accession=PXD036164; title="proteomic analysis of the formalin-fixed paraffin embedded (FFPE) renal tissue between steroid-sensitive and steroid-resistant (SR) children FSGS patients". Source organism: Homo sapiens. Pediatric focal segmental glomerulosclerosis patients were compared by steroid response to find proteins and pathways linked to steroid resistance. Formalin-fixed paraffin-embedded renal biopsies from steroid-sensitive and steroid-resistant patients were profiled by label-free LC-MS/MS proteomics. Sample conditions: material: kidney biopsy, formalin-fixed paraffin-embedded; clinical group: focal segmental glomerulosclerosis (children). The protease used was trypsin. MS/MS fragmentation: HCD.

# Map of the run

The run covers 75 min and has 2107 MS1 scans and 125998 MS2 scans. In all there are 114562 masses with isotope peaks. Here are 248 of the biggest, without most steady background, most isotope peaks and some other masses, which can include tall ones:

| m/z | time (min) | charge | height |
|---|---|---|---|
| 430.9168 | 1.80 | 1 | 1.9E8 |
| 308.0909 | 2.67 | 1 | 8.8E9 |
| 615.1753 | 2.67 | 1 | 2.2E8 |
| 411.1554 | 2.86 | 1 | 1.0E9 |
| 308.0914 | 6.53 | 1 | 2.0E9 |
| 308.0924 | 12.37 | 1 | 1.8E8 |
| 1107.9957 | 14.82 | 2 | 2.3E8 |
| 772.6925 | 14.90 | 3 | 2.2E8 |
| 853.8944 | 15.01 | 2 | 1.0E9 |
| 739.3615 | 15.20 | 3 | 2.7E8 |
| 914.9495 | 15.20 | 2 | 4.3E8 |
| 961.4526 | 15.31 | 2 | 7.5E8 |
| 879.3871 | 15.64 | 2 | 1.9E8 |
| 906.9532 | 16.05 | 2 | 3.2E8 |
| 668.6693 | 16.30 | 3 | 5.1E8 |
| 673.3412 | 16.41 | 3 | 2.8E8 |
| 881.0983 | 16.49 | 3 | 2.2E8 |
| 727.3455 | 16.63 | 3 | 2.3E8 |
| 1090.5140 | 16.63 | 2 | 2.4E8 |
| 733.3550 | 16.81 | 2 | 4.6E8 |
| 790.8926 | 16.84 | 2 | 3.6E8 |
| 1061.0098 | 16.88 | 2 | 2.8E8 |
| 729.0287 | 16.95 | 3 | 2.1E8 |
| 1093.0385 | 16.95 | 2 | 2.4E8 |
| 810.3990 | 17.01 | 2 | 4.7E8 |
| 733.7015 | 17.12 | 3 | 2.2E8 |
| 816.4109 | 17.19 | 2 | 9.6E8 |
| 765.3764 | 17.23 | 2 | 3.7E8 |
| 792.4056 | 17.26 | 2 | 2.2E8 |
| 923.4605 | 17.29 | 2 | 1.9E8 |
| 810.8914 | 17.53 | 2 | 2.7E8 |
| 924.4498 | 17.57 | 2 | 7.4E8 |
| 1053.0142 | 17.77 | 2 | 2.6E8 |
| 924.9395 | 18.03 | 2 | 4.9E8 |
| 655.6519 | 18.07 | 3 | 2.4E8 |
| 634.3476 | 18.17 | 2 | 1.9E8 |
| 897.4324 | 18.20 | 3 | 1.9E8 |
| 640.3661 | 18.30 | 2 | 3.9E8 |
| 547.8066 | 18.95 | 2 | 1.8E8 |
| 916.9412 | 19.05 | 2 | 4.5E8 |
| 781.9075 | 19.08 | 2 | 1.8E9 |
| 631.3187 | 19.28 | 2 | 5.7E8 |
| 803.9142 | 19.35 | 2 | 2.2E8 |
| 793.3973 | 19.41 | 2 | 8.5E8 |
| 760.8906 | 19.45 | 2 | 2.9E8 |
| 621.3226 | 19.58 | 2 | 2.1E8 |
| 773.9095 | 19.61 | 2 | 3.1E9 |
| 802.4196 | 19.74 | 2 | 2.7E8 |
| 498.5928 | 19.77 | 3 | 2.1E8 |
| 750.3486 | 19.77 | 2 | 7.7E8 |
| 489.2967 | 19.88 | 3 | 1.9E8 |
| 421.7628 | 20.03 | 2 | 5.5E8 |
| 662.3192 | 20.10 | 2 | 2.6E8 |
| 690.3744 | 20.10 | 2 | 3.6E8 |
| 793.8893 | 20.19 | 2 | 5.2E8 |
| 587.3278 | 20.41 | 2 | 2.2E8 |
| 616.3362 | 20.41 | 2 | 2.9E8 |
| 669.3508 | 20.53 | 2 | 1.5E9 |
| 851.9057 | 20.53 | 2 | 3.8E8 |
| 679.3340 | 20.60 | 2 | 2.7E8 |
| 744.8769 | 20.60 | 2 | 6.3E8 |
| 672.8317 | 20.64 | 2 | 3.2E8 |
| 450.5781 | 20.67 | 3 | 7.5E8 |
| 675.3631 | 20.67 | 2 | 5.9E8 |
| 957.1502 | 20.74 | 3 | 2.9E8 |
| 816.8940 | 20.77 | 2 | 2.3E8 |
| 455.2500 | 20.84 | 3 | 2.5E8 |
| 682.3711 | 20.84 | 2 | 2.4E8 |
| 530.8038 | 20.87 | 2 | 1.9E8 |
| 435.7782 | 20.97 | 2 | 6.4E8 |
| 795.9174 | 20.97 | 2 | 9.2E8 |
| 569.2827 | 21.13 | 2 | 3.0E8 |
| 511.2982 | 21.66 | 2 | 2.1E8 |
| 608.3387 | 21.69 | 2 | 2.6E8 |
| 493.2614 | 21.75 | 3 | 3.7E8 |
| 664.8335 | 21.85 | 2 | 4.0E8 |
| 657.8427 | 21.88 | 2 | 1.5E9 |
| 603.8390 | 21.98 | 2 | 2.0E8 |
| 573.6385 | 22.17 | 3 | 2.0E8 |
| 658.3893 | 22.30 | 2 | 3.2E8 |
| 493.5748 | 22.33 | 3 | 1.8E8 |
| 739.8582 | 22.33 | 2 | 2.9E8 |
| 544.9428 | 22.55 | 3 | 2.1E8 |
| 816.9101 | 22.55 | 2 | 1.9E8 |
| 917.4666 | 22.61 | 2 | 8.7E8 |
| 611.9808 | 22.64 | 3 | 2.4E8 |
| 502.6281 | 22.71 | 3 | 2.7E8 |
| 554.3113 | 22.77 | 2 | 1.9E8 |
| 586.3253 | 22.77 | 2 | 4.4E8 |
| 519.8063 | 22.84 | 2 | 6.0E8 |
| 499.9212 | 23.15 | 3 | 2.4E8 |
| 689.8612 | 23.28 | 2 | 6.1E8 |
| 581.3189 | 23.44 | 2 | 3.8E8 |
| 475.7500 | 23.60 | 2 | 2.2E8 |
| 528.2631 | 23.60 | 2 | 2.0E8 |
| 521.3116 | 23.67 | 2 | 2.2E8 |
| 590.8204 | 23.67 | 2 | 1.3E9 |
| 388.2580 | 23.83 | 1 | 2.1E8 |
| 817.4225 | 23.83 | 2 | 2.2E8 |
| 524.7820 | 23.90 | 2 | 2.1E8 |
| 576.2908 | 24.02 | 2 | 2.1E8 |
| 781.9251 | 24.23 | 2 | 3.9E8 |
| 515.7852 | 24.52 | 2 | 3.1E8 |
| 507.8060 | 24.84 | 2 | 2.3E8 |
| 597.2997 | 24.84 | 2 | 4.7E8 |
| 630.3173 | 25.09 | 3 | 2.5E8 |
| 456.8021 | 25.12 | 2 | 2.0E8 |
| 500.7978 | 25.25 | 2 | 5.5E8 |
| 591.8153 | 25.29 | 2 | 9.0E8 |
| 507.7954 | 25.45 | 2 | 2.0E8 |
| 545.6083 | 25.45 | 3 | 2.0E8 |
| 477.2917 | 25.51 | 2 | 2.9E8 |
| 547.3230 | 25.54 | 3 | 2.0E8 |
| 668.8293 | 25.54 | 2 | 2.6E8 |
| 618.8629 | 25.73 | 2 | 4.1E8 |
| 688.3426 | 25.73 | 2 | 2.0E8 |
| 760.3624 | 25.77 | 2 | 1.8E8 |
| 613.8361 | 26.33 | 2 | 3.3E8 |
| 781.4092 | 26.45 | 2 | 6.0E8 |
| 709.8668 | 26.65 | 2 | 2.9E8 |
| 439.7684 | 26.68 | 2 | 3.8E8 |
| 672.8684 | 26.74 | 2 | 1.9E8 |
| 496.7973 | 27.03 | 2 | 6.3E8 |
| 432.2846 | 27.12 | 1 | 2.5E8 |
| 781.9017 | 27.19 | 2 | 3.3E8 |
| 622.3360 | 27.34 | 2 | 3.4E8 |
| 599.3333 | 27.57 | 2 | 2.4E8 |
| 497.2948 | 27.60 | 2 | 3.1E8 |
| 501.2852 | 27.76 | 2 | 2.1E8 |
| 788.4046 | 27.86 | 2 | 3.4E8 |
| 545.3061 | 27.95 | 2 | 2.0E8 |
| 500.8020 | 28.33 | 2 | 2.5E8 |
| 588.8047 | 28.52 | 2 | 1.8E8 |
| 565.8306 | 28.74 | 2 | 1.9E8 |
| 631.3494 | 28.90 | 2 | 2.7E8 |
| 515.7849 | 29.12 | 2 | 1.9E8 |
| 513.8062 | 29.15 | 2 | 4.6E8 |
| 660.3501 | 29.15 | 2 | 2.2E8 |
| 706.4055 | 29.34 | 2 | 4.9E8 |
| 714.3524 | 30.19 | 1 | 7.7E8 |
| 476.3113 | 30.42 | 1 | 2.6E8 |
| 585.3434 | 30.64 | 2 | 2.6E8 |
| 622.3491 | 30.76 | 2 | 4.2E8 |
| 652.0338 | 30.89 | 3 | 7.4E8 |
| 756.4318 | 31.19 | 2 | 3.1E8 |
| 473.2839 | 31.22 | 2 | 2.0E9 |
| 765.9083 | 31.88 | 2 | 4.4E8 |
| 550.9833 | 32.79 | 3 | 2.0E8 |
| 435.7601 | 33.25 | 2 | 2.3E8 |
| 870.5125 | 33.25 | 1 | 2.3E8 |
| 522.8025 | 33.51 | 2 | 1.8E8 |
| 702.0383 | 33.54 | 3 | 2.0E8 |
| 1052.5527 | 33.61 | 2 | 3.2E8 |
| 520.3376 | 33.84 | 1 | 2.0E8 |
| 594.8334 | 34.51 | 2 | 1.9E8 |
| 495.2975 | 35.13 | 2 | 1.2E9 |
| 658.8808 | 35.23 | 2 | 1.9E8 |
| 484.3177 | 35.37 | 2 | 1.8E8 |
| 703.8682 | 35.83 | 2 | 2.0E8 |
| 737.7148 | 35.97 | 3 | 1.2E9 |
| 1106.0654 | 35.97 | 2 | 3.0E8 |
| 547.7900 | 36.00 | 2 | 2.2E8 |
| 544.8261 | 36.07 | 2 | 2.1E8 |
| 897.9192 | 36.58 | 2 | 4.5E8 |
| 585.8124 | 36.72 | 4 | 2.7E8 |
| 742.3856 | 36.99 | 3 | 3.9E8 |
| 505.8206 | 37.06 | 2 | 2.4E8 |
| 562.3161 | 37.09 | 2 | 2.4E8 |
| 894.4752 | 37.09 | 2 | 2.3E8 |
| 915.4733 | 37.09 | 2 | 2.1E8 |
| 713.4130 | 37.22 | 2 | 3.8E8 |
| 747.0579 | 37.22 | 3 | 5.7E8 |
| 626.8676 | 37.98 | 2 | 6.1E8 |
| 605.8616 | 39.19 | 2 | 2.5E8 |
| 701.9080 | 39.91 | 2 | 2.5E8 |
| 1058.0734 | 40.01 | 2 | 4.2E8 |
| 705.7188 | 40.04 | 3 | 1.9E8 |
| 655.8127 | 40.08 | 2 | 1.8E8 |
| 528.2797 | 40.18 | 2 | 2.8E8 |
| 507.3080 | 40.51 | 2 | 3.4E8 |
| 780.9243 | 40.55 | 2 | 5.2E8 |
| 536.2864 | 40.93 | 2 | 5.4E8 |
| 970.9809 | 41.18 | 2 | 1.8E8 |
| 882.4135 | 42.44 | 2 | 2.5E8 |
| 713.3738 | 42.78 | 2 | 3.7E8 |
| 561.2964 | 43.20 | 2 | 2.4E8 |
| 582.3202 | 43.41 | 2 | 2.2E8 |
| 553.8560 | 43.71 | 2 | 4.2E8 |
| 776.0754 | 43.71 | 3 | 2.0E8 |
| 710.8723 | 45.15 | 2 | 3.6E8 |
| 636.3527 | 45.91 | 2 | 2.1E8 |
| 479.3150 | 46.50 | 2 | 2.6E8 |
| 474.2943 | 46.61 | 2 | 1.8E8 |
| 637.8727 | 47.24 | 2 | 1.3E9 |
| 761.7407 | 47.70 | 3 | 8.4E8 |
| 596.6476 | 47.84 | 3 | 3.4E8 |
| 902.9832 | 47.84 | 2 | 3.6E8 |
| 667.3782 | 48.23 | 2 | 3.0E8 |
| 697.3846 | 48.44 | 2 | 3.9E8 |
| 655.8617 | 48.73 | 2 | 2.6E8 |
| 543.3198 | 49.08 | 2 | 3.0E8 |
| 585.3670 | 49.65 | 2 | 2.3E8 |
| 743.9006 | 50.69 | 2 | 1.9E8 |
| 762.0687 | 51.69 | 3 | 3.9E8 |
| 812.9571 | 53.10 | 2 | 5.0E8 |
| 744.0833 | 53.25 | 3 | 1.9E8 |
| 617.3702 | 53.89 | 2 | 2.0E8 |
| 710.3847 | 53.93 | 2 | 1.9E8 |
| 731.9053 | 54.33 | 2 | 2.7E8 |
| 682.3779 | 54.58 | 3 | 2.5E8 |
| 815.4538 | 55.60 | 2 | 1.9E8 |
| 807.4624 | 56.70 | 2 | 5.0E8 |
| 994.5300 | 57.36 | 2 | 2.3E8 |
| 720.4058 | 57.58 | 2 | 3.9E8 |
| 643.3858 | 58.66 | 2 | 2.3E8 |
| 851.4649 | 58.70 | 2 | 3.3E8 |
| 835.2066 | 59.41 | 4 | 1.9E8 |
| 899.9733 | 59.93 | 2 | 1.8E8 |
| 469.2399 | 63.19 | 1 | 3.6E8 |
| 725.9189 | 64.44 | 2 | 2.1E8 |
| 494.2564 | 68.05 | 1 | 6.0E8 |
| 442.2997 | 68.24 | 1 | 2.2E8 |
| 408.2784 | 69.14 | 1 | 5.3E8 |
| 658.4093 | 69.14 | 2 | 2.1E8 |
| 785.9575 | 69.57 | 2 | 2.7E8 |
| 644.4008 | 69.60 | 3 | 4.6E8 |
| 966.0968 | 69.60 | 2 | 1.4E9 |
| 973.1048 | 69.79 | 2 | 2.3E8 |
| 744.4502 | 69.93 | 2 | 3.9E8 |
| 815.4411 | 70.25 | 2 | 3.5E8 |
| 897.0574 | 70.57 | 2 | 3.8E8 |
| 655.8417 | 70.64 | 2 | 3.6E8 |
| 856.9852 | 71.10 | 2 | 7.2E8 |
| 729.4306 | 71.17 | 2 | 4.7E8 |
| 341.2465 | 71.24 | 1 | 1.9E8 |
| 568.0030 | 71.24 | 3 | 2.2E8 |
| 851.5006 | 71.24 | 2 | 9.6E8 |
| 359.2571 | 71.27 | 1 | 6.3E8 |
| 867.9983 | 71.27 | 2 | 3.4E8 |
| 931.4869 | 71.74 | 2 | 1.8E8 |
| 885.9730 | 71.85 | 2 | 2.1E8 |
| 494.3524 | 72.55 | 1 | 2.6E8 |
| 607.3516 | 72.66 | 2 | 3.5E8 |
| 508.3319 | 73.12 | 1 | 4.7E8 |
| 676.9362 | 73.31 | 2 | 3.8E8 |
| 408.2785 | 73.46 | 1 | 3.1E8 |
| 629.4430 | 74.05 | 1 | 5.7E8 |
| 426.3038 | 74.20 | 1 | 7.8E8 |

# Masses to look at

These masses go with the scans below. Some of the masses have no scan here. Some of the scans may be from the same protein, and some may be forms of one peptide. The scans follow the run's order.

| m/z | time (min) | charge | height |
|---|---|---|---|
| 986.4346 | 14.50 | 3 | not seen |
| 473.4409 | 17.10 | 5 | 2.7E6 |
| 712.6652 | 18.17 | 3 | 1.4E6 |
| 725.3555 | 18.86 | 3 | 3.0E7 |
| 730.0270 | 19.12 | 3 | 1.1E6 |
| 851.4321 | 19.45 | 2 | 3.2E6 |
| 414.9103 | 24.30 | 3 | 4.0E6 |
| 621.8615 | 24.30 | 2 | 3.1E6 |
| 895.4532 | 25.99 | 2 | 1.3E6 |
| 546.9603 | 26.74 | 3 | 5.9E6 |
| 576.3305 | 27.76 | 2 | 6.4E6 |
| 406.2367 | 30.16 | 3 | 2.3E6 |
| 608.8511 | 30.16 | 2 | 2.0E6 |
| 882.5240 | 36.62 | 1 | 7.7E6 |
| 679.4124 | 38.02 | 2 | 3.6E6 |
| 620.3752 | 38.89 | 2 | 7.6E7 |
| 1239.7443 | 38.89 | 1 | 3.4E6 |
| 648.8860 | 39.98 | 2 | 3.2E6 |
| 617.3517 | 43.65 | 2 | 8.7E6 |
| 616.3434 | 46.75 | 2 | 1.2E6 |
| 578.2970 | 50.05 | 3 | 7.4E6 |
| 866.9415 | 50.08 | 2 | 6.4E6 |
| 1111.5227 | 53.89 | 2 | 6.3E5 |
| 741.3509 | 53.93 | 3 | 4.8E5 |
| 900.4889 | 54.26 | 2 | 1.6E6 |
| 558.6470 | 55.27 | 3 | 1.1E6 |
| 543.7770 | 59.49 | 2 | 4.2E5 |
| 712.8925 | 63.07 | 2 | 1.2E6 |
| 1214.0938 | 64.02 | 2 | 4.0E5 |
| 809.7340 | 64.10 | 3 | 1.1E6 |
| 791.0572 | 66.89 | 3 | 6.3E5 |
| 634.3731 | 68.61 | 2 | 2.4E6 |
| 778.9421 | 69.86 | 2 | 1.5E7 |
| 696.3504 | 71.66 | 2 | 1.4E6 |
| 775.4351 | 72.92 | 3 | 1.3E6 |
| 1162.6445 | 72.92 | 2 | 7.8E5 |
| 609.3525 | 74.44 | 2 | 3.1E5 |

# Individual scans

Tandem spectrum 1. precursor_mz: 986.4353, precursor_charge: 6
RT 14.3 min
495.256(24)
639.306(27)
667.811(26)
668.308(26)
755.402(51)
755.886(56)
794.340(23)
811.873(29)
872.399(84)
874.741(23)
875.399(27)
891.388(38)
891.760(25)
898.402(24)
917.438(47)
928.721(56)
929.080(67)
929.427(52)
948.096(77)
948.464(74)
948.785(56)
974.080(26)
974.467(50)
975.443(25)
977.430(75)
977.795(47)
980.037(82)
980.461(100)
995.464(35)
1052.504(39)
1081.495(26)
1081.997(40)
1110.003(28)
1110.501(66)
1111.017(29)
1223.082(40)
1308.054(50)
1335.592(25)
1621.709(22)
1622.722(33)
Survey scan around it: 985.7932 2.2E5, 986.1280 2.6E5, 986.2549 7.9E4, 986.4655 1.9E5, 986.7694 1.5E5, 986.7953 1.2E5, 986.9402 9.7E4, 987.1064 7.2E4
Peak annotations: nothing assigned
Potential peptides: no peptide assigned

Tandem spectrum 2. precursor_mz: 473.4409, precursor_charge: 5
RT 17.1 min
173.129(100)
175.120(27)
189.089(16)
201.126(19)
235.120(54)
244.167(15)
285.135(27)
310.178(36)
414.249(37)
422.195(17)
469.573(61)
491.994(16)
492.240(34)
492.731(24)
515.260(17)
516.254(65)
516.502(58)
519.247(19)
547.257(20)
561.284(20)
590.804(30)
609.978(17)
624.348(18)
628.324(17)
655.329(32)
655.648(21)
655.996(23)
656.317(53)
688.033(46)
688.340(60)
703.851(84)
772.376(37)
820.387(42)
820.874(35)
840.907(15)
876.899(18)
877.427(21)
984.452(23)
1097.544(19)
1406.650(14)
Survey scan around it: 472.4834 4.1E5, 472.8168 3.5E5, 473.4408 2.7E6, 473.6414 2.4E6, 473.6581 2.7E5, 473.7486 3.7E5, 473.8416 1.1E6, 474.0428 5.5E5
Peak annotations:
  310.178 y2 +YK
  590.804 y10^2+
  655.329 y11^2+ +E
  703.851 y12^2+ +P
  469.573 y12^3+
  772.376 y13^2+ +H
  515.260 y13^3+
  840.907 y14^2+ +H
  655.648 y16^3+ +HF
  189.089 b2 +TS
  422.195 HFH internal
  519.247 PHFH internal
Potential peptides:
1. TSLPHFHHPETSRPDSNIYK - probable
Protein: Dematin (DMTN, Q08495)

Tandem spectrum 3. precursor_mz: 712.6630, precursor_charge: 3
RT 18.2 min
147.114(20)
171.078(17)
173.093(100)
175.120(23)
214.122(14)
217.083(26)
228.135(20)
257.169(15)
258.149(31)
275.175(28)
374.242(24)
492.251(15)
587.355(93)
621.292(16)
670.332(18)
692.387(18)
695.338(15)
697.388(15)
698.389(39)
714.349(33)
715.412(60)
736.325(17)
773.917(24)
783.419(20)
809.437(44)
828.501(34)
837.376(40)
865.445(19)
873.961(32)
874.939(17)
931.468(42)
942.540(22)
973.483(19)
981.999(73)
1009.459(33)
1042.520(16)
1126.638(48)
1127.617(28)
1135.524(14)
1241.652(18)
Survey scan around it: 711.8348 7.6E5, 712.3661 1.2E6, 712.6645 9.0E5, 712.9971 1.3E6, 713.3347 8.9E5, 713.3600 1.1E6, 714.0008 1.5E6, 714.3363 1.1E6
Peak annotations:
  175.120 y1 +R
  670.332 y5
  783.419 y6 +I
  1042.520 y8 +C(+57.02)V
  865.445 y7-17
Potential peptides:
1. M(+15.99)QEQQQAAYC(+57.02)VIQTEHR - probable
Protein: Solute carrier family 13 member 2 (SLC13A2, Q13183)

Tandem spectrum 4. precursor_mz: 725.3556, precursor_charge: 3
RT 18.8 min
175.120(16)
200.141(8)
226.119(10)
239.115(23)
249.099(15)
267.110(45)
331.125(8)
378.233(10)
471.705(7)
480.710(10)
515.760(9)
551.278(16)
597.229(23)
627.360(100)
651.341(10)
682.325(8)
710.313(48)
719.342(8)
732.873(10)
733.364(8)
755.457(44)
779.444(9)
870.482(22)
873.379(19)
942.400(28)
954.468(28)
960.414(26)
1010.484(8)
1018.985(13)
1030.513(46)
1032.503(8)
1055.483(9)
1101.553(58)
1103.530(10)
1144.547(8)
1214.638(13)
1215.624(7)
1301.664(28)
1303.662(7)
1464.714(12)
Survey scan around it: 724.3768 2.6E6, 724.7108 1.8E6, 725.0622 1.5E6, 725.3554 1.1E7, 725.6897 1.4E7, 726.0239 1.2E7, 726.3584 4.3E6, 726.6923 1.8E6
Peak annotations:
  175.120 y1 +R
  627.360 y5
  755.457 y6 +K
  378.233 y6^2+
  870.482 y7 +D
  1030.513 y8 +C(+57.02)
  515.760 y8^2+
  1101.553 y9 +A
  551.278 y9^2+
  1214.638 y10 +I
  1301.664 y11 +S
  651.341 y11^2+
  732.873 y12^2+ +Y
  954.468 y16^2+
  1018.985 y17^2+ +E
  267.110 b2 +HE
  597.229 b5 +SEN
  710.313 b6 +L
  873.379 b7 +Y
  960.414 b8 +S
  480.710 b8^2+
  1010.484 y17-17^2+
  249.099 b2-18
  942.400 b8-18
  471.705 b8-18^2+
  1055.483 b9-18
  239.115 a2
  719.342 prec-18^3+
  226.119 PQ internal
  331.125 SEN internal
Potential peptides:
1. HESENLYSIAC(+57.02)DKPQQVR - confident
Protein: Collagen alpha-2(VI) chain (COL6A2, P12110)

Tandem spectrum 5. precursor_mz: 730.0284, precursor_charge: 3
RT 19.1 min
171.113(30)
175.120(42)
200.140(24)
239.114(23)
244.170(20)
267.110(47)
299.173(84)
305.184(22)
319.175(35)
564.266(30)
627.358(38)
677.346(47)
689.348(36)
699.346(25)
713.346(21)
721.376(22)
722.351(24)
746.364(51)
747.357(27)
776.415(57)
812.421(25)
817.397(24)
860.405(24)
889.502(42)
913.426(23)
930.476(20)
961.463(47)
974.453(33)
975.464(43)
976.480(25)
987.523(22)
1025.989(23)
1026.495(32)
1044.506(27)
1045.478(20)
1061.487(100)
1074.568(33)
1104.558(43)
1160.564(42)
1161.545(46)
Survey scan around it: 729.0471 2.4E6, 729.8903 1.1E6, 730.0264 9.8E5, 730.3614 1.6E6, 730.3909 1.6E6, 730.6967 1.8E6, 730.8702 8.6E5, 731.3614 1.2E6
Peak annotations:
  175.120 y1 +R
  627.358 y5
  1044.506 y8 +C(+57.02)DK(+14.02)
  961.463 y16^2+
  1025.989 y17^2+ +E
  267.110 b2 +HE
  1026.495 y8-18
  239.114 a2
Potential peptides:
1. HESENLYSIAC(+57.02)DK(+14.02)PQQVR - unlikely
2. HESENLYSIAC(+57.02)D(+14.02)KPQQVR - unlikely
The site of the modification is ambiguous.
Protein: Collagen alpha-2(VI) chain (COL6A2, P12110), if the peptide is right

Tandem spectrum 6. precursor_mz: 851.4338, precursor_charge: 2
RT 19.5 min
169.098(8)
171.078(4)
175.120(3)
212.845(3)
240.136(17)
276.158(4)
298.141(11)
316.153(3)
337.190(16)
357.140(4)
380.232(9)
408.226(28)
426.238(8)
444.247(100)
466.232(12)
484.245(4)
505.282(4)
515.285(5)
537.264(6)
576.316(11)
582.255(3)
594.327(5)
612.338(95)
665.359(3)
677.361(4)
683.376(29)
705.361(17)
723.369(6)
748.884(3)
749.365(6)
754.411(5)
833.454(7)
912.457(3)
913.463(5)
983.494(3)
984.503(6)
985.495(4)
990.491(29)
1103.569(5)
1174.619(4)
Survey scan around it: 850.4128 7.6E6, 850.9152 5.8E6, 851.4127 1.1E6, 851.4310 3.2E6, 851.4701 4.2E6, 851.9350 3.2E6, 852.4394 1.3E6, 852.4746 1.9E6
Peak annotations:
  175.120 y1 +R
  990.491 y10
  1103.569 y11 +L
  1174.619 y12 +A
  582.255 b6-17
Potential peptides:
1. LDNGQALPVTSASSEGR - probable
Protein: Solute carrier family 13 member 2 (SLC13A2, Q13183)

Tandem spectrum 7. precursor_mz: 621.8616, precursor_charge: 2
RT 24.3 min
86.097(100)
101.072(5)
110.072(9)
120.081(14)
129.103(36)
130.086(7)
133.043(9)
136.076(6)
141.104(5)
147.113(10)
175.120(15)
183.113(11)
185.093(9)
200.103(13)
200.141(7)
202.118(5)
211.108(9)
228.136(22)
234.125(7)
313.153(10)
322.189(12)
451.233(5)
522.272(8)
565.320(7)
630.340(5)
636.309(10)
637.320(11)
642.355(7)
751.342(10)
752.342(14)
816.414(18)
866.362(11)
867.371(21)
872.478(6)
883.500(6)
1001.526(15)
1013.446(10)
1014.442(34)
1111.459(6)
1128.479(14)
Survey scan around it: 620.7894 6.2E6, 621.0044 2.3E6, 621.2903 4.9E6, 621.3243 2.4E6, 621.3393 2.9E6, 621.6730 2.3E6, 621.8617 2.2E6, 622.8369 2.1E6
Peak annotations:
  175.120 y1 +R
  872.478 y7
  1001.526 y8 +E
  565.320 y9^2+ +K
  86.097 imm L/I
Potential peptides:
1. LKEEIDLLNR - probable
Protein: PRKC apoptosis WT1 regulator protein (PAWR, Q96IZ0)

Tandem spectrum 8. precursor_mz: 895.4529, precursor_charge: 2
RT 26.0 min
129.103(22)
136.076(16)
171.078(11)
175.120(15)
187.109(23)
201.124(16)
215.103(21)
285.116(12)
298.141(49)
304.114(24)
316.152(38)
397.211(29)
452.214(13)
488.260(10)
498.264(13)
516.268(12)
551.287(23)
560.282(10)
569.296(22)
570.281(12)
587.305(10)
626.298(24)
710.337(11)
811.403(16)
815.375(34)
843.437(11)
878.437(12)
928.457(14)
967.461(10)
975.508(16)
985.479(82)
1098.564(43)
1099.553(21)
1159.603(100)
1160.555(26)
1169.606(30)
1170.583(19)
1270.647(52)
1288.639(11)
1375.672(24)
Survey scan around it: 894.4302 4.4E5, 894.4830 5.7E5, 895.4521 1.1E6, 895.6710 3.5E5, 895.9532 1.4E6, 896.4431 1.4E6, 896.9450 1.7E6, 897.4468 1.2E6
Peak annotations:
  560.282 y4
  1375.672 y12
  215.103 b2 +DV
  316.152 b3 +T
  516.268 b5 +VT
  587.305 b6 +A
  129.103 y1-18
  298.141 b3-18
  397.211 b4-18
  569.296 b6-18
  187.109 a2
Potential peptides:
1. DVTVTAIGIGDM(+57.02)FHEK - unlikely
2. DVTVTAIGIGD(+57.02)MFHEK - unlikely
3. DVTVTAIGIGDMFH(+57.02)EK - unlikely
The site of the modification is ambiguous.
Protein: Collagen alpha-2(VI) chain (COL6A2, P12110), if the peptide is right

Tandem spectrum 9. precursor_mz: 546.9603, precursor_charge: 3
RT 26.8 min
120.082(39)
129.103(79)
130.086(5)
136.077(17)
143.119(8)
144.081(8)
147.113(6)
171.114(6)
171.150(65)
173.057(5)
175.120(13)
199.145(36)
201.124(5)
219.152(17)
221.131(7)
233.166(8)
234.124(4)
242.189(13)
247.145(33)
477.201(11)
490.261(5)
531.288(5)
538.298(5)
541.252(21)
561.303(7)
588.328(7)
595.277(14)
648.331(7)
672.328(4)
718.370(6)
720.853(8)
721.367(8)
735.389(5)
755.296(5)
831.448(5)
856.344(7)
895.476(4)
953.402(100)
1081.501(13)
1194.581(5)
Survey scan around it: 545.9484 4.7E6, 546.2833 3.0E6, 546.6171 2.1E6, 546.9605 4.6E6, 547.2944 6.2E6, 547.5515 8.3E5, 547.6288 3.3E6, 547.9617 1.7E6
Peak annotations:
  175.120 y1 +R
  595.277 y4 +PYC(+57.02)
  755.296 y5 +C(+57.02)
  856.344 y6 +T
  953.402 y7 +P
  477.201 y7^2+
  1081.501 y8 +K
  541.252 y8^2+
  1194.581 y9 +I
  720.853 y11^2+ +VF
  199.145 b2 +VV
  171.150 a2
  219.152 VF-28 internal
  242.189 IK internal
  247.145 VF internal
  120.082 imm F
  136.077 imm Y
Potential peptides:
1. VVVFIKPTC(+57.02)PYC(+57.02)R - confident
Protein: Glutaredoxin-1 (GLRX, P35754)

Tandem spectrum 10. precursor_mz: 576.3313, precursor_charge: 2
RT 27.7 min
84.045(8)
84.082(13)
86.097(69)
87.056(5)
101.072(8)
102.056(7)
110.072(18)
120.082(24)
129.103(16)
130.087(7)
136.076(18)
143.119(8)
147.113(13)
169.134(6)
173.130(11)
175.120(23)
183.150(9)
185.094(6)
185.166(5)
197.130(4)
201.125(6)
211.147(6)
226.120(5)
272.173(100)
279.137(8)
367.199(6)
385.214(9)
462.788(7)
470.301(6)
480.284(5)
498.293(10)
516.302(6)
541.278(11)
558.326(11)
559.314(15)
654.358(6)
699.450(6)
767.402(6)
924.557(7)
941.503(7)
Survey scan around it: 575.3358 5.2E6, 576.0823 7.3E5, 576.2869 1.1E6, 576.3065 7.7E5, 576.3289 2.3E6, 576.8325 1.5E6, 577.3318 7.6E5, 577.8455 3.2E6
Peak annotations:
  175.120 y1 +R
  272.173 y2 +P
  541.278 y5 +GPD
  654.358 y6 +L
  941.503 y9 +SSL
  211.147 b2 +LP
  385.214 b4 +SS
  498.293 b5 +L
  367.199 b4-18
  480.284 b5-18
  183.150 a2
  470.301 a5
  173.130 SL-28 internal
  185.094 PS internal
  201.125 SL internal
  86.097 imm L/I
Potential peptides:
1. LPSSLLGPDPR - confident
Protein: LEM domain-containing protein 2 (LEMD2, Q8NC56)

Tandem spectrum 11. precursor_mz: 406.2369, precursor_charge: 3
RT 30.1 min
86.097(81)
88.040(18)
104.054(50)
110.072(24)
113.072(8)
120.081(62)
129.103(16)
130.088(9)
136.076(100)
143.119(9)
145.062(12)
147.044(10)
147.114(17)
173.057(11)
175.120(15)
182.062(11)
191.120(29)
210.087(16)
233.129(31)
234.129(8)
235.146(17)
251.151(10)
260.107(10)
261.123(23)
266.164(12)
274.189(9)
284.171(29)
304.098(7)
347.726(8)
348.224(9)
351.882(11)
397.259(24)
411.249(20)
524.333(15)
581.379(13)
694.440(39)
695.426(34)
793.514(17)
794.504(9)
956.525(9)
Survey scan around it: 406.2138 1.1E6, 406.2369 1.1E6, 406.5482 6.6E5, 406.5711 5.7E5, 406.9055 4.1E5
Peak annotations:
  175.120 y1 +R
  274.189 y2 +V
  411.249 y3 +H
  524.333 y4 +L
  694.440 y6 +GI
  347.726 y6^2+
  793.514 y7 +V
  397.259 y7^2+
  351.882 y9^3+ +PY
  261.123 b2 +YP
  233.129 a2
  251.151 LH internal
  86.097 imm L/I
  110.072 imm H
  136.076 imm Y
Potential peptides:
1. YPYVGILHVR - confident
Protein: LEM domain-containing protein 2 (LEMD2, Q8NC56)

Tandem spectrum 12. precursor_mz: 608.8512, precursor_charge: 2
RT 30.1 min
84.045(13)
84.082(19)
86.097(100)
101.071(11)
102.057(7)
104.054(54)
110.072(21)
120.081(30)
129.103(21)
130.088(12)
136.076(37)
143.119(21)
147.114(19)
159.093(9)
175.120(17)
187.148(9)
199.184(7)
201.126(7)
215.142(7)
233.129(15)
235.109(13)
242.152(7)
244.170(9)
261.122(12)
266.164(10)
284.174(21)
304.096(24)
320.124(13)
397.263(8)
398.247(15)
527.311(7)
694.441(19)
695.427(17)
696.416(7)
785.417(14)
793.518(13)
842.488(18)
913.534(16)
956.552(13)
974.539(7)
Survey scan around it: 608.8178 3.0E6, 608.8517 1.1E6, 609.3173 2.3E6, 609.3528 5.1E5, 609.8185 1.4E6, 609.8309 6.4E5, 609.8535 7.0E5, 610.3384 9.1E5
The same neutral mass as scan 11, in a different charge state and at about the same time. The peaks in common include scan 11's b2, y1, y6, y7 and y7^2+.
Peak annotations:
  175.120 y1 +R
  694.441 y6
  793.518 y7 +V
  397.263 y7^2+
  956.552 y8 +Y
  527.311 y9^2+ +P
  261.122 b2 +YP
  233.129 a2
  86.097 imm L/I
  110.072 imm H
  136.076 imm Y
Potential peptides:
1. YPYVGILHVR - confident
Protein: LEM domain-containing protein 2 (LEMD2, Q8NC56)
Probably mixed in: DGMAFNALIHK (2+), giving y1 147.114, y2 284.174, b3 304.096, y6 695.427, y7 842.488, y8 913.534

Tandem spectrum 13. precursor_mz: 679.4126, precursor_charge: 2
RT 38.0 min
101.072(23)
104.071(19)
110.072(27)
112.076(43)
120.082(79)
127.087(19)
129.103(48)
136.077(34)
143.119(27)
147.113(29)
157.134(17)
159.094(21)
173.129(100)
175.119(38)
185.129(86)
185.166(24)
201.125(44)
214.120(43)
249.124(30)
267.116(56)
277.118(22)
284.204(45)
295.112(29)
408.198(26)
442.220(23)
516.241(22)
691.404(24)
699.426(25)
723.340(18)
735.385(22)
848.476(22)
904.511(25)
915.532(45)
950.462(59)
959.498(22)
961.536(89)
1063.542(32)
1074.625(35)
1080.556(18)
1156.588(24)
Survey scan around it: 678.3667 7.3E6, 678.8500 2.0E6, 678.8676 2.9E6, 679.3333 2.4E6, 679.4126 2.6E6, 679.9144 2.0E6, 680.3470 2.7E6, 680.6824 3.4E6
Peak annotations:
  147.113 y1 +K
  691.404 y7
  904.511 y10 +GGV
  961.536 y11 +G
  1074.625 y12 +I
  185.129 b2 +IA
  129.103 y1-18
  157.134 a2
  214.120 GGV internal
Potential peptides:
1. IAVIGGGVSGLSSIK - probable
Protein: Flavin-containing monooxygenase 5 (FMO5, P49326)

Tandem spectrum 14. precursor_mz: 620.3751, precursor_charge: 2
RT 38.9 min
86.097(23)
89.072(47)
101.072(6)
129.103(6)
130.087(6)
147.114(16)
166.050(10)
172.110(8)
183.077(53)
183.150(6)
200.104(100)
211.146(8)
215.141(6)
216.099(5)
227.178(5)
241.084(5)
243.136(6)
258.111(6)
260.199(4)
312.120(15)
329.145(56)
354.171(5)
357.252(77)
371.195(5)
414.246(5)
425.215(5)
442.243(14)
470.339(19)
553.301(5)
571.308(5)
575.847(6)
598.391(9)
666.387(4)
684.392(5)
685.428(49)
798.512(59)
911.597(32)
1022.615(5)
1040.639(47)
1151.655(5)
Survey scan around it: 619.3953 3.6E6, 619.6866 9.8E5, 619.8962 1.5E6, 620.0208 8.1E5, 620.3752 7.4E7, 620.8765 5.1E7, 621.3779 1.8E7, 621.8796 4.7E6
Peak annotations:
  147.114 y1 +K
  260.199 y2 +I
  357.252 y3 +P
  470.339 y4 +L
  598.391 y5 +Q
  685.428 y6 +S
  798.512 y7 +L
  911.597 y8 +I
  1040.639 y9 +E
  200.104 b2 +AQ
  329.145 b3 +E
  129.103 y1-18
  130.087 y1-17
  575.847 y10-18^2+
  183.077 b2-17
  312.120 b3-17
  172.110 a2
  183.150 LP-28 internal
  211.146 LP internal
  215.141 EI-28 internal
  216.099 SQ internal
  227.178 IL internal
  243.136 EI internal
  258.111 QE internal
  371.195 QEI internal
  86.097 imm L/I
  101.072 imm Q
Potential peptides:
1. AQEILSQLPIK - confident
Protein: Glutaredoxin-1 (GLRX, P35754)

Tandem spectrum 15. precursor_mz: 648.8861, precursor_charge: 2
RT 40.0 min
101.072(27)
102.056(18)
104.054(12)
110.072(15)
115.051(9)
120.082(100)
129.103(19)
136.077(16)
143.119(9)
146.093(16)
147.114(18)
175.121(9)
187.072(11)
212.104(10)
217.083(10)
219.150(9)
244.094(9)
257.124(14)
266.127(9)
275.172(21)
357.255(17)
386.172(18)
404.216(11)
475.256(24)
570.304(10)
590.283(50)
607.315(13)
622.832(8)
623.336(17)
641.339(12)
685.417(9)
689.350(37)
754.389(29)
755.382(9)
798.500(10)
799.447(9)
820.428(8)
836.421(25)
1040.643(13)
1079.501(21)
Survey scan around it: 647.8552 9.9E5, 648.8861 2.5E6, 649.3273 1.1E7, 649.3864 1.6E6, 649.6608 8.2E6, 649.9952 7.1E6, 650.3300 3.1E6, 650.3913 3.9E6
Relative to scan 14, the neutral mass is about 57.02 Da heavier. The peaks in common include that scan's y1, y3, y6, y7 and y9. Moved by the same mass: scan 14's b2 to 257.124, b3 to 386.172.
Peak annotations:
  147.114 y1 +K
  357.255 y3 +PI
  685.417 y6 +SQL
  798.500 y7 +L
  1040.643 y9 +EI
  257.124 b2 +(+57.02)-AQ
  386.172 b3 +E
  129.103 y1-18
  101.072 a1
  102.056 imm E
Potential peptides:
1. (+57.02)-AQEILSQLPIK - likely
Protein: Glutaredoxin-1 (GLRX, P35754), if the peptide is right

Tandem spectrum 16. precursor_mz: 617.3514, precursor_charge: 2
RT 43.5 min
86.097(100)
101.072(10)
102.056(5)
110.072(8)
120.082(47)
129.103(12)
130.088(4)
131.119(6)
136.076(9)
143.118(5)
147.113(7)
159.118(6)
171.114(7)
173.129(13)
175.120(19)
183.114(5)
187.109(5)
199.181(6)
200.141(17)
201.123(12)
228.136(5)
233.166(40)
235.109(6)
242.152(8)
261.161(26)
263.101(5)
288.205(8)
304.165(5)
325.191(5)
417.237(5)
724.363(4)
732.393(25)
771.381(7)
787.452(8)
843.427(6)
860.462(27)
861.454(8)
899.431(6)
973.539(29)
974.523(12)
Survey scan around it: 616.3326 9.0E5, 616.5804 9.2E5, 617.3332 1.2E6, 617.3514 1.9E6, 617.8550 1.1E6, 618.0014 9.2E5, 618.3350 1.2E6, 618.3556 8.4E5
Peak annotations:
  175.120 y1 +R
  288.205 y2 +L
  732.393 y6
  973.539 y8 +LQ
  261.161 b2 +FL
  843.427 y7-17
  233.166 a2
  173.129 TV-28 internal
  183.114 TV-18 internal
  201.123 TV internal
  242.152 LQ internal
  86.097 imm L/I
  101.072 imm Q
  102.056 imm E
  120.082 imm F
Potential peptides:
1. FLLQDTVELR - confident
Protein: Eukaryotic translation initiation factor 4 gamma 2 (EIF4G2, P78344)

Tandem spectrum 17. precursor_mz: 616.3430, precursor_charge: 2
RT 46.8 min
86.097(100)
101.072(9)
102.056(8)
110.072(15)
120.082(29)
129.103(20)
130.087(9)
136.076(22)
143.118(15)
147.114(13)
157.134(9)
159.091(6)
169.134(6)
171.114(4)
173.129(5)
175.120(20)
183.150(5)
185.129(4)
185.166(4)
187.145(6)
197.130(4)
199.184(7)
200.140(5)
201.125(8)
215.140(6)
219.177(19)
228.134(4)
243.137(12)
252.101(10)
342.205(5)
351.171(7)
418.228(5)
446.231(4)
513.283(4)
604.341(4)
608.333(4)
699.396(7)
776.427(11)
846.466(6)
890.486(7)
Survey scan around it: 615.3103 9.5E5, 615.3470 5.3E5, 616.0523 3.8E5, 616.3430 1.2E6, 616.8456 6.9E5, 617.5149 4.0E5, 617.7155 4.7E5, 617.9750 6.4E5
Peak annotations:
  147.114 y1 +K
  608.333 y5
  776.427 y7 +PA
  890.486 y8 +N
  243.137 b2 +(+27.99)-TL
  342.205 b3 +V
  129.103 y1-18
  130.087 y1-17
  102.056 a1
  215.140 a2
  173.129 VT-28 internal
  201.125 VT internal
  86.097 imm L/I
  120.082 imm F
Potential peptides:
1. (+27.99)-TLVNPANVTFK - likely
Protein: Acyl-protein thioesterase 1 (LYPLA1, O75608), if the peptide is right

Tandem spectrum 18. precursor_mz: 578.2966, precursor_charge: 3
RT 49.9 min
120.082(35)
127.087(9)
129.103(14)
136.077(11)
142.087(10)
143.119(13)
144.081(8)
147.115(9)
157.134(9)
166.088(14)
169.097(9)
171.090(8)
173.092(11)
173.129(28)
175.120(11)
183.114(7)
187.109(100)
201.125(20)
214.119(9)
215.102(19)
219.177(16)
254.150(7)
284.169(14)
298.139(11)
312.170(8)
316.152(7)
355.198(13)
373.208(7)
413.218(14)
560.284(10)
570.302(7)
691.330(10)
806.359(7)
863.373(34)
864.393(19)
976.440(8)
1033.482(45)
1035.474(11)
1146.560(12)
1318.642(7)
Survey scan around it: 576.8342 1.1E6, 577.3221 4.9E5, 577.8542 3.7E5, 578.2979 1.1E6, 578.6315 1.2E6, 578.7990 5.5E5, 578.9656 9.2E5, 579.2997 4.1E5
Peak annotations:
  147.115 y1 +K
  413.218 y3 +HE
  560.284 y4 +F
  691.330 y5 +M
  806.359 y6 +D
  863.373 y7 +G
  976.440 y8 +I
  1033.482 y9 +G
  1146.560 y10 +I
  1318.642 y12 +TA
  215.102 b2 +DV
  316.152 b3 +T
  129.103 y1-18
  298.139 b3-18
  187.109 a2
  173.092 TA internal
  173.129 VT-28 internal
  183.114 VT-18 internal
  201.125 VT internal
  373.208 TVTA internal
  120.082 imm F
Potential peptides:
1. DVTVTAIGIGDMFHEK - confident
Protein: Collagen alpha-2(VI) chain (COL6A2, P12110)

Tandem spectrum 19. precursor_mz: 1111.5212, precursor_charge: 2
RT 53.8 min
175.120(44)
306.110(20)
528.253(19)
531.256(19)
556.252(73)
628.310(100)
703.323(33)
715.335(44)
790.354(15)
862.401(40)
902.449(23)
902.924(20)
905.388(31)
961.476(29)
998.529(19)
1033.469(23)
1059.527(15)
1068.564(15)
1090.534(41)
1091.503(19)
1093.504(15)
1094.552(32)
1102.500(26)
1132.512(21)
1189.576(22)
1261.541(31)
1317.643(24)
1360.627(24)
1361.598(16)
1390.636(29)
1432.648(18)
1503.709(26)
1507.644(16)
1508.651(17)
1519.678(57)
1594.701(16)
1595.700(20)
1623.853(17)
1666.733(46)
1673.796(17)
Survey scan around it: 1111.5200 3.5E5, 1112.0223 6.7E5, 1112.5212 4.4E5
Peak annotations:
  175.120 y1 +R
  531.256 y5
  628.310 y6 +P
  715.335 y7 +S
  862.401 y8 +F
  961.476 y9 +V
  1090.534 y10 +E
  1189.576 y11 +V
  1317.643 y12 +Q
  1432.648 y13 +D
  1519.678 y14 +S
  306.110 b3 +(+27.99)-YGG
  556.252 b5 +LH
  703.323 b6 +F
  790.354 b7 +S
  905.388 b8 +D
  1132.512 b10 +QV
  1261.541 b11 +E
  1360.627 b12 +V
  1594.701 b14 +FS
  1102.500 prec-18^2+
  1595.700 b14 isotope
Potential peptides:
1. (+27.99)-YGGLHFSDQVEVFSPPGSDR - probable
Protein: Collagen alpha-2(VI) chain (COL6A2, P12110)

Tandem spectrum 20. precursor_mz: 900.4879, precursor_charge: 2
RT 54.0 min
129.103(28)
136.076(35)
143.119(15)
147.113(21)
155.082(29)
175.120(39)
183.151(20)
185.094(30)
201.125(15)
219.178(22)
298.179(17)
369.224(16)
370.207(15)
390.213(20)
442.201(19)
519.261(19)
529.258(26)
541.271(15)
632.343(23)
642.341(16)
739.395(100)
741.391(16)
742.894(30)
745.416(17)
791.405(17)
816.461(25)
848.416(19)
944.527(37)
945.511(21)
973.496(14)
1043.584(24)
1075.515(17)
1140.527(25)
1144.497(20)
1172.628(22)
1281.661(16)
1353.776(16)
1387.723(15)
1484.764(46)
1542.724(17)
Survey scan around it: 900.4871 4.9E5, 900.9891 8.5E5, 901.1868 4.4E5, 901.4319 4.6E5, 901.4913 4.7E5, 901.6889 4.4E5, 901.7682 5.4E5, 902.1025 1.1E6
Peak annotations:
  175.120 y1 +R
  390.213 y4 +GTG
  519.261 y5 +E
  632.343 y6 +L
  745.416 y7 +L
  816.461 y8 +A
  944.527 y9 +Q
  1043.584 y10 +V
  1172.628 y11 +E
  1387.723 y13 +SQ
  1484.764 y14 +P
  742.894 y14^2+
  642.341 y12-17^2+
  185.094 b2-18
  298.179 b3-18
Potential peptides:
1. TTLPSQEVQALLEGTGR - confident
Protein: Copper chaperone for superoxide dismutase (CCS, O14618)

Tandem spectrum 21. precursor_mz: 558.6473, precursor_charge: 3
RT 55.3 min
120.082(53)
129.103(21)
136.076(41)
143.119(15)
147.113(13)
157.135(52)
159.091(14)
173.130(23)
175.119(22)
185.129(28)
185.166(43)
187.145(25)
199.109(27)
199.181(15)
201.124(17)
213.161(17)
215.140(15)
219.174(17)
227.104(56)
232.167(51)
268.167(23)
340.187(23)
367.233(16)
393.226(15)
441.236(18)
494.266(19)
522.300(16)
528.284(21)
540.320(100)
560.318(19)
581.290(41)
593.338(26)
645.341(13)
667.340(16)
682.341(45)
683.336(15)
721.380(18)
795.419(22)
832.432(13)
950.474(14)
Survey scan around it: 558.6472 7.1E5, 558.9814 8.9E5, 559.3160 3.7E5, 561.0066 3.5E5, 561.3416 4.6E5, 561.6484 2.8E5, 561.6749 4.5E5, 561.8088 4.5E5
Peak annotations: nothing assigned
Potential peptides: unknown

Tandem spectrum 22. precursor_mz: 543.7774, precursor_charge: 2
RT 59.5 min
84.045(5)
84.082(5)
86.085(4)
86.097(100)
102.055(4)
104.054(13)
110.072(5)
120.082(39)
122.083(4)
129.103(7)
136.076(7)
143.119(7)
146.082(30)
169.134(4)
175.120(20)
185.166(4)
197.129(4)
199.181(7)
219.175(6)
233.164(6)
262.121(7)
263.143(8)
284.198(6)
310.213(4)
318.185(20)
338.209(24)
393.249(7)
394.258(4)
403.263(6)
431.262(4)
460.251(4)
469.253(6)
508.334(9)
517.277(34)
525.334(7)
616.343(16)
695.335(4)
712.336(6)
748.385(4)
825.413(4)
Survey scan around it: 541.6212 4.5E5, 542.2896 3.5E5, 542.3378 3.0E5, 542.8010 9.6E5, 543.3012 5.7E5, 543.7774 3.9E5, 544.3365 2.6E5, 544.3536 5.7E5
Peak annotations:
  175.120 y1 +R
  469.253 y3 +FF
  712.336 y5 +QD
  825.413 y6 +I
  262.121 b2 +FN
  84.045 imm Q-17
  86.097 imm L/I
  120.082 imm F
Potential peptides:
1. FNIQDFFR - confident
Protein: Unconventional myosin-IXa (MYO9A, B2RTY4)

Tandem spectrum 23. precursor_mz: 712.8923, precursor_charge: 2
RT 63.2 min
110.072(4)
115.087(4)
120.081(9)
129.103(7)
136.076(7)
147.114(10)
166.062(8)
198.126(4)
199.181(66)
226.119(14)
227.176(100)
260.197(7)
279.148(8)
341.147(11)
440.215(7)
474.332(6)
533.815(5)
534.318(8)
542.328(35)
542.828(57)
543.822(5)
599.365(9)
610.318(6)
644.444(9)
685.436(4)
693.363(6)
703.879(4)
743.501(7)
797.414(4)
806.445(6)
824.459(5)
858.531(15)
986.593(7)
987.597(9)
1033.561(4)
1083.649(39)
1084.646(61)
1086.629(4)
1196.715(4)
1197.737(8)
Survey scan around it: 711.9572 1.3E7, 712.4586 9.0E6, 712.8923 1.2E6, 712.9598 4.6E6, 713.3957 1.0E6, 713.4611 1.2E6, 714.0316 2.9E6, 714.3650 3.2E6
Peak annotations: nothing assigned
Potential peptides: no peptide assigned

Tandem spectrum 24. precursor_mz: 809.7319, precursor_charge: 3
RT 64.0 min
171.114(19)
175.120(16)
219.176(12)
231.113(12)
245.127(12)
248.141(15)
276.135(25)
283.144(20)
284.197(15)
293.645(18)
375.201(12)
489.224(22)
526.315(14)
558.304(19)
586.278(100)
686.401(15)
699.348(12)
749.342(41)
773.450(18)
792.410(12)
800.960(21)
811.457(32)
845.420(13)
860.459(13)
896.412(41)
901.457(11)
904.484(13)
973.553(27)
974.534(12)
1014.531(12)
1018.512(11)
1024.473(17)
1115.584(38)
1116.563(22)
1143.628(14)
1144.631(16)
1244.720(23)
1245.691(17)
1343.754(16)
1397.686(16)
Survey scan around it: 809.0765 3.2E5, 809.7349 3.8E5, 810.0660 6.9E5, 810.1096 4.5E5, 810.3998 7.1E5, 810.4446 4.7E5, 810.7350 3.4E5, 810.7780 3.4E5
Peak annotations:
  175.120 y1 +R
  489.224 y4 +PGC(+57.02)
  586.278 y5 +P
  293.645 y5^2+
  749.342 y6 +Y
  896.412 y7 +F
  1024.473 y8 +Q
  171.114 b2 +VA
  284.197 b3 +L
  1014.531 b10
Potential peptides:
1. VALLELGC(+57.02)GTGANFQFYPPGC(+57.02)R - probable
Protein: Thiol S-methyltransferase TMT1B (TMT1B, Q6UX53)

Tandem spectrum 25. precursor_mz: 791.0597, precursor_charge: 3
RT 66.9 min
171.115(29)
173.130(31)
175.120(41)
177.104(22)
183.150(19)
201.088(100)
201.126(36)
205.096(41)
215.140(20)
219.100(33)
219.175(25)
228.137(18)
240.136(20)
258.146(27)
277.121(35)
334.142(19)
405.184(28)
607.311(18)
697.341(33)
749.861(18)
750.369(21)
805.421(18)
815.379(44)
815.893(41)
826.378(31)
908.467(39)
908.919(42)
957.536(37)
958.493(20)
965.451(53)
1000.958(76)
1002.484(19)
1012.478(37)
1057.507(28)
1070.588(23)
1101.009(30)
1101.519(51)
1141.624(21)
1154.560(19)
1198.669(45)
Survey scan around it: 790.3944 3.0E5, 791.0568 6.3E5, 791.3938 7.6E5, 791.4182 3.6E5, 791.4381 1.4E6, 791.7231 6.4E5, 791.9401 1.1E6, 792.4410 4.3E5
Peak annotations:
  175.120 y1 +R
  826.378 y7
  1154.560 y9 +K(+14.02)W
  749.861 y12^2+ +C(+57.02)LA
  815.379 y13^2+ +M
  965.451 y15^2+ +NW
  1000.958 y16^2+ +A
  1057.507 y17^2+ +L
  1101.009 y18^2+ +S
  171.115 b2 +GI
  258.146 b3 +S
  240.136 b3-18
  750.369 y12^2+ isotope
  1101.519 y18^2+ isotope
Potential peptides:
1. GISLANWMC(+57.02)LAK(+14.02)WESGYNTR - unlikely
Protein: Lysozyme C (LYZ, P61626), if the peptide is right

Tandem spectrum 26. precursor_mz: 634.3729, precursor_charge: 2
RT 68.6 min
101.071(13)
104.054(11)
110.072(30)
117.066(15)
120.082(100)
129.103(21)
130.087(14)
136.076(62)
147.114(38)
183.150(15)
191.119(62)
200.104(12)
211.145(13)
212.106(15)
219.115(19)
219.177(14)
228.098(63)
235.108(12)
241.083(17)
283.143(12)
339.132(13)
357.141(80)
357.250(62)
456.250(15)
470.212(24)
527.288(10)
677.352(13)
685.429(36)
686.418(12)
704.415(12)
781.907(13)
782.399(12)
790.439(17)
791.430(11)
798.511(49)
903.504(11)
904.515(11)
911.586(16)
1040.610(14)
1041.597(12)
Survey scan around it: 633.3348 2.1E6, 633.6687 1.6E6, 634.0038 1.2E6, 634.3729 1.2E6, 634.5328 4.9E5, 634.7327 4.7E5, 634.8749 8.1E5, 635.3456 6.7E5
Relative to scan 14, the neutral mass is about 28.00 Da heavier. The peaks in common include scan 14's y1, y3, y6, y7 and y8. Shifted by that mass: that scan's b2 to 228.098, b3 to 357.141.
Peak annotations:
  147.114 y1 +K
  357.250 y3 +PI
  685.429 y6 +SQL
  798.511 y7 +L
  911.586 y8 +I
  228.098 b2 +(+27.99)-AQ
  357.141 b3 +E
  129.103 y1-18
  130.087 y1-17
  339.132 b3-18
  200.104 a2
  101.071 imm Q
Potential peptides:
1. (+27.99)-AQEILSQLPIK - probable
Protein: Glutaredoxin-1 (GLRX, P35754)

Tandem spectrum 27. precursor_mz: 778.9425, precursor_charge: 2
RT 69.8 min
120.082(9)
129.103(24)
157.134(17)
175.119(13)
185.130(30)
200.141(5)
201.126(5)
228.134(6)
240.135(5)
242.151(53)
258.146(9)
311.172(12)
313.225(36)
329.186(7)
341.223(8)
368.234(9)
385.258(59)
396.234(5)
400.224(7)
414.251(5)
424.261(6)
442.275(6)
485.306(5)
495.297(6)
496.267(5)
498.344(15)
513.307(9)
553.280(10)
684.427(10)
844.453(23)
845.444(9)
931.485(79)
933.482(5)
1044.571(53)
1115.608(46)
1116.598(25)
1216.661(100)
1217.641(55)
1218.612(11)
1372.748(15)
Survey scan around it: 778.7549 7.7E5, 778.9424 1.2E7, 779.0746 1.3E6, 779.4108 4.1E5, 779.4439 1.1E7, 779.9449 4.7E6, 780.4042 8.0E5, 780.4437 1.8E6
Peak annotations:
  175.119 y1 +R
  385.258 y3 +PL
  498.344 y4 +L
  684.427 y5 +W
  844.453 y6 +C(+57.02)
  931.485 y7 +S
  1044.571 y8 +L
  1115.608 y9 +A
  1216.661 y10 +T
  1372.748 y12 +GV
  185.130 b2 +LA
  242.151 b3 +G
  341.223 b4 +V
  513.307 b6 +TA
  368.234 y3-17
  424.261 b5-18
  495.297 b6-18
  157.134 a2
  313.225 a4
  201.126 VT internal
  228.134 AGV internal
  240.135 GVT-18 internal
  258.146 GVT internal
  329.186 AGVT internal
Potential peptides:
1. LAGVTALSC(+57.02)WLPLR - confident
Protein: Acyl-protein thioesterase 1 (LYPLA1, O75608)

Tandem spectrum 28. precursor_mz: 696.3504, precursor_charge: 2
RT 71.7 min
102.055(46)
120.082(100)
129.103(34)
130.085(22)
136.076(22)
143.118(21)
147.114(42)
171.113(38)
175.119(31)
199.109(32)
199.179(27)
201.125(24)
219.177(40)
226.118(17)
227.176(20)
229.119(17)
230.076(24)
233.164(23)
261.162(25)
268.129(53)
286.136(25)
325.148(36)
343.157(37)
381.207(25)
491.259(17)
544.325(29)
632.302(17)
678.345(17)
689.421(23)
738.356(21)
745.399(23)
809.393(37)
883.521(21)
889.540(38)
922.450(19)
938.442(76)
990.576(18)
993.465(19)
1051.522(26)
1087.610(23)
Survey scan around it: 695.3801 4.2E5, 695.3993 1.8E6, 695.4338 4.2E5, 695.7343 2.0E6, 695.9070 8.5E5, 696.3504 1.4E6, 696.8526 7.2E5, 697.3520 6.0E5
Peak annotations:
  147.114 y1 +K
  491.259 y4 +C(+57.02)LA
  993.465 y8
  199.109 b2 +(+27.99)-GI
  286.136 b3 +S
  129.103 y1-18
  130.085 y1-17
  201.125 y2-17
  268.129 b3-18
  381.207 b4-18
  171.113 a2
Potential peptides:
1. (+27.99)-GISLANWMC(+57.02)LAK - unlikely
Protein: Lysozyme C (LYZ, P61626), if the peptide is right

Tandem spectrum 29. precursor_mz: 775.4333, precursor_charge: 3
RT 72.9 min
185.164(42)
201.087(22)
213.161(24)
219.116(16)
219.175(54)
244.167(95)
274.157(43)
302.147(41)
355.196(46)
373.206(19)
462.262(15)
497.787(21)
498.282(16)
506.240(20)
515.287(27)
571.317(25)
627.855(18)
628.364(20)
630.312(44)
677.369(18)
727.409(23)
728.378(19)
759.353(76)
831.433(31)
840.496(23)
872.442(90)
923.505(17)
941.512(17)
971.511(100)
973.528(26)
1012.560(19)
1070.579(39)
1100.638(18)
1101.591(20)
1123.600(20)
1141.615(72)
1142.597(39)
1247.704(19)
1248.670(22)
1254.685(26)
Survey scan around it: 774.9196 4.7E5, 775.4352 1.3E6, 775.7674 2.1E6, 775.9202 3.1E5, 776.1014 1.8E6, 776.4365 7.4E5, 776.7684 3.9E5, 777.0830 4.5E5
Peak annotations:
  244.167 y2 +PK
  373.206 y3 +E
  515.287 y5 +AA
  630.312 y6 +D
  759.353 y7 +E
  872.442 y8 +I
  971.511 y9 +V
  1070.579 y10 +V
  213.161 b2 +VL
  727.409 b7
  840.496 b8 +I
  1012.560 b10 +TA
  1141.615 b11 +E
  1254.685 b12 +L
  355.196 y3-18
  1123.600 b11-18
  185.164 a2
  201.087 AE internal
Potential peptides:
1. VLGLQDTITAELVVIEDAAEPK - confident
Protein: Paralemmin-1 (PALM, O75781)

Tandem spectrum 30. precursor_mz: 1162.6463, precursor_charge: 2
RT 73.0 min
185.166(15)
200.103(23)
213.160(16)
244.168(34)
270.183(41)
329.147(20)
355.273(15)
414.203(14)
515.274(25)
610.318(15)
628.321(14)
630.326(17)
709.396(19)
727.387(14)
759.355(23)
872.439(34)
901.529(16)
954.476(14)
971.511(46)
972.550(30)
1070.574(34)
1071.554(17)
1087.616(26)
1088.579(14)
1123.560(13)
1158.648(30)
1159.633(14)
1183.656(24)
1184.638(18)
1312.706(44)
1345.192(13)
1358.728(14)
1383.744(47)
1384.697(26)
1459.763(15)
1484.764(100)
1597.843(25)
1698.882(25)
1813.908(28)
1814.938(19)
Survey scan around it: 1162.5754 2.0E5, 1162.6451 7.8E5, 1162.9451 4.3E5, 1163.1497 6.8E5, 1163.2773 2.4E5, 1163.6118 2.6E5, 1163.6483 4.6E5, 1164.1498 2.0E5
Same neutral mass as scan 29, at another charge and at about the same time. The peaks in common include that scan's b2, y2, y5, y7, y8, y9 and y10.
Peak annotations:
  244.168 y2 +PK
  515.274 y5 +AAE
  759.355 y7 +ED
  872.439 y8 +I
  971.511 y9 +V
  1070.574 y10 +V
  1183.656 y11 +L
  1312.706 y12 +E
  1383.744 y13 +A
  1484.764 y14 +T
  1597.843 y15 +I
  213.160 b2 +VL
  270.183 b3 +G
  727.387 b7
  954.476 y9-17
  709.396 b7-18
  185.166 a2
Potential peptides:
1. VLGLQDTITAELVVIEDAAEPK - confident
Protein: Paralemmin-1 (PALM, O75781)

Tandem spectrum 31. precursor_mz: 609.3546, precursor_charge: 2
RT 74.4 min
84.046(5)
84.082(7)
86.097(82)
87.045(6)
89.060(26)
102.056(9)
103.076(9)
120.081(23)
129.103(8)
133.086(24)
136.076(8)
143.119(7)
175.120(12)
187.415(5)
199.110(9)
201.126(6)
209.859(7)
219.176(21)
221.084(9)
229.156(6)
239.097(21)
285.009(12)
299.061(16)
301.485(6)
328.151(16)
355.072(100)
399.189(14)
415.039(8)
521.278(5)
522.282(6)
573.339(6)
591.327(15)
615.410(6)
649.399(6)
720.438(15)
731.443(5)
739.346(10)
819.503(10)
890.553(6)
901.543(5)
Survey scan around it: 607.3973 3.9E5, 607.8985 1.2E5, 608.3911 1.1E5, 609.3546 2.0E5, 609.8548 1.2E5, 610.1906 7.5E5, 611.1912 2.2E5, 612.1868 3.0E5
Peak annotations:
  175.120 y1 +R
  649.399 y5
  720.438 y6 +A
  819.503 y7 +V
  890.553 y8 +A
  199.110 b2 +(+27.99)-VA
  328.151 b3 +E
  399.189 b4 +A
  84.046 imm E-18
  86.097 imm L/I
  102.056 imm E
  120.081 imm F
Potential peptides:
1. (+27.99)-VAEAVATFLIR - probable
Protein: Protein phosphatase methylesterase 1 (PPME1, Q9Y570)

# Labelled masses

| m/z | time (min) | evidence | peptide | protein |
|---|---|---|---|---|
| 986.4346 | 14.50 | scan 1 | unassigned | - |
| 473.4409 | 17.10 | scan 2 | TSLPHFHHPETSRPDSNIYK | DMTN |
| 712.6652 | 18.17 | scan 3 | M(+15.99)QEQQQAAYC(+57.02)VIQTEHR | SLC13A2 |
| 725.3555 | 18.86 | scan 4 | HESENLYSIAC(+57.02)DKPQQVR | COL6A2 |
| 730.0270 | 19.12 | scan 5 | HESENLYSIAC(+57.02)DK(+14.02)PQQVR (only a guess) | COL6A2, if the peptide is right |
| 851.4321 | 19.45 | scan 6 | LDNGQALPVTSASSEGR | SLC13A2 |
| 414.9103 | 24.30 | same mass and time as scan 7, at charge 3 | LKEEIDLLNR | PAWR |
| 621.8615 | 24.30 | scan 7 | LKEEIDLLNR | PAWR |
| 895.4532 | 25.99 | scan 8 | DVTVTAIGIGDM(+57.02)FHEK (only a guess) | COL6A2, if the peptide is right |
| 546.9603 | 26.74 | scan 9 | VVVFIKPTC(+57.02)PYC(+57.02)R | GLRX |
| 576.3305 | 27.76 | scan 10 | LPSSLLGPDPR | LEMD2 |
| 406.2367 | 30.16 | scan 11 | YPYVGILHVR | LEMD2 |
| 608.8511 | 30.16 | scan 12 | YPYVGILHVR | LEMD2 |
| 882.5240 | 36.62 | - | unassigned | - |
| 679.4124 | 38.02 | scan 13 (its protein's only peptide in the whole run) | IAVIGGGVSGLSSIK | FMO5 (rests on one peptide) |
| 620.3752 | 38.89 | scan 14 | AQEILSQLPIK | GLRX |
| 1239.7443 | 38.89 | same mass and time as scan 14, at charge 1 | AQEILSQLPIK | GLRX |
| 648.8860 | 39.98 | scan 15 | (+57.02)-AQEILSQLPIK (uncertain) | GLRX, if the peptide is right |
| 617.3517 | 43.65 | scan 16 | FLLQDTVELR | EIF4G2 |
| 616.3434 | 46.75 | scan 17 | (+27.99)-TLVNPANVTFK (uncertain) | LYPLA1, if the peptide is right |
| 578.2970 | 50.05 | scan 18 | DVTVTAIGIGDMFHEK | COL6A2 |
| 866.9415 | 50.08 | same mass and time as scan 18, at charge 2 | DVTVTAIGIGDMFHEK | COL6A2 |
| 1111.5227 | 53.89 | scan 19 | (+27.99)-YGGLHFSDQVEVFSPPGSDR | COL6A2 |
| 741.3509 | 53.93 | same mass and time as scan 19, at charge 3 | (+27.99)-YGGLHFSDQVEVFSPPGSDR | COL6A2 |
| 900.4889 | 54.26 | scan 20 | TTLPSQEVQALLEGTGR | CCS |
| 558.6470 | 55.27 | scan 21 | unassigned | - |
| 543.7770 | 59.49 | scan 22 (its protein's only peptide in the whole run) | FNIQDFFR | MYO9A (rests on one peptide) |
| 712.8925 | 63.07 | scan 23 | unassigned | - |
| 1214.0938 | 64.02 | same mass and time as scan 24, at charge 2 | VALLELGC(+57.02)GTGANFQFYPPGC(+57.02)R | TMT1B |
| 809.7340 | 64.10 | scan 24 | VALLELGC(+57.02)GTGANFQFYPPGC(+57.02)R | TMT1B |
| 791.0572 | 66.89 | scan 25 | GISLANWMC(+57.02)LAK(+14.02)WESGYNTR (only a guess) | LYZ, if the peptide is right |
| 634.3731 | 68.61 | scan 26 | (+27.99)-AQEILSQLPIK | GLRX |
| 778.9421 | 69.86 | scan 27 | LAGVTALSC(+57.02)WLPLR | LYPLA1 |
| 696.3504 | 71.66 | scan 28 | (+27.99)-GISLANWMC(+57.02)LAK (only a guess) | LYZ, if the peptide is right |
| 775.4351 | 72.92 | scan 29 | VLGLQDTITAELVVIEDAAEPK | PALM |
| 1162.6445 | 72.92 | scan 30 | VLGLQDTITAELVVIEDAAEPK | PALM |
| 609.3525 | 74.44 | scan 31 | (+27.99)-VAEAVATFLIR | PPME1 |

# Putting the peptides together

- Scans 3 and 6: 2 peptides of Solute carrier family 13 member 2 (SLC13A2, Q13183). These scans cover residues 191-207 and 304-320 of its 592 residues.
- Scans 4, 18 and 19: 3 peptides of Collagen alpha-2(VI) chain (COL6A2, P12110). These scans cover residues 96-115 and 751-784 of its 1019 residues. Scans 5 and 8 may belong here too.
- Scans 9, 14 and 26: 2 peptides of Glutaredoxin-1 (GLRX, P35754). These scans cover residues 15-27 and 29-39 of its 106 residues. Scan 15 may belong here too.
- Scans 10, 11 and 12: 2 peptides of LEM domain-containing protein 2 (LEMD2, Q8NC56). These scans cover residues 172-182 and 436-445 of its 503 residues.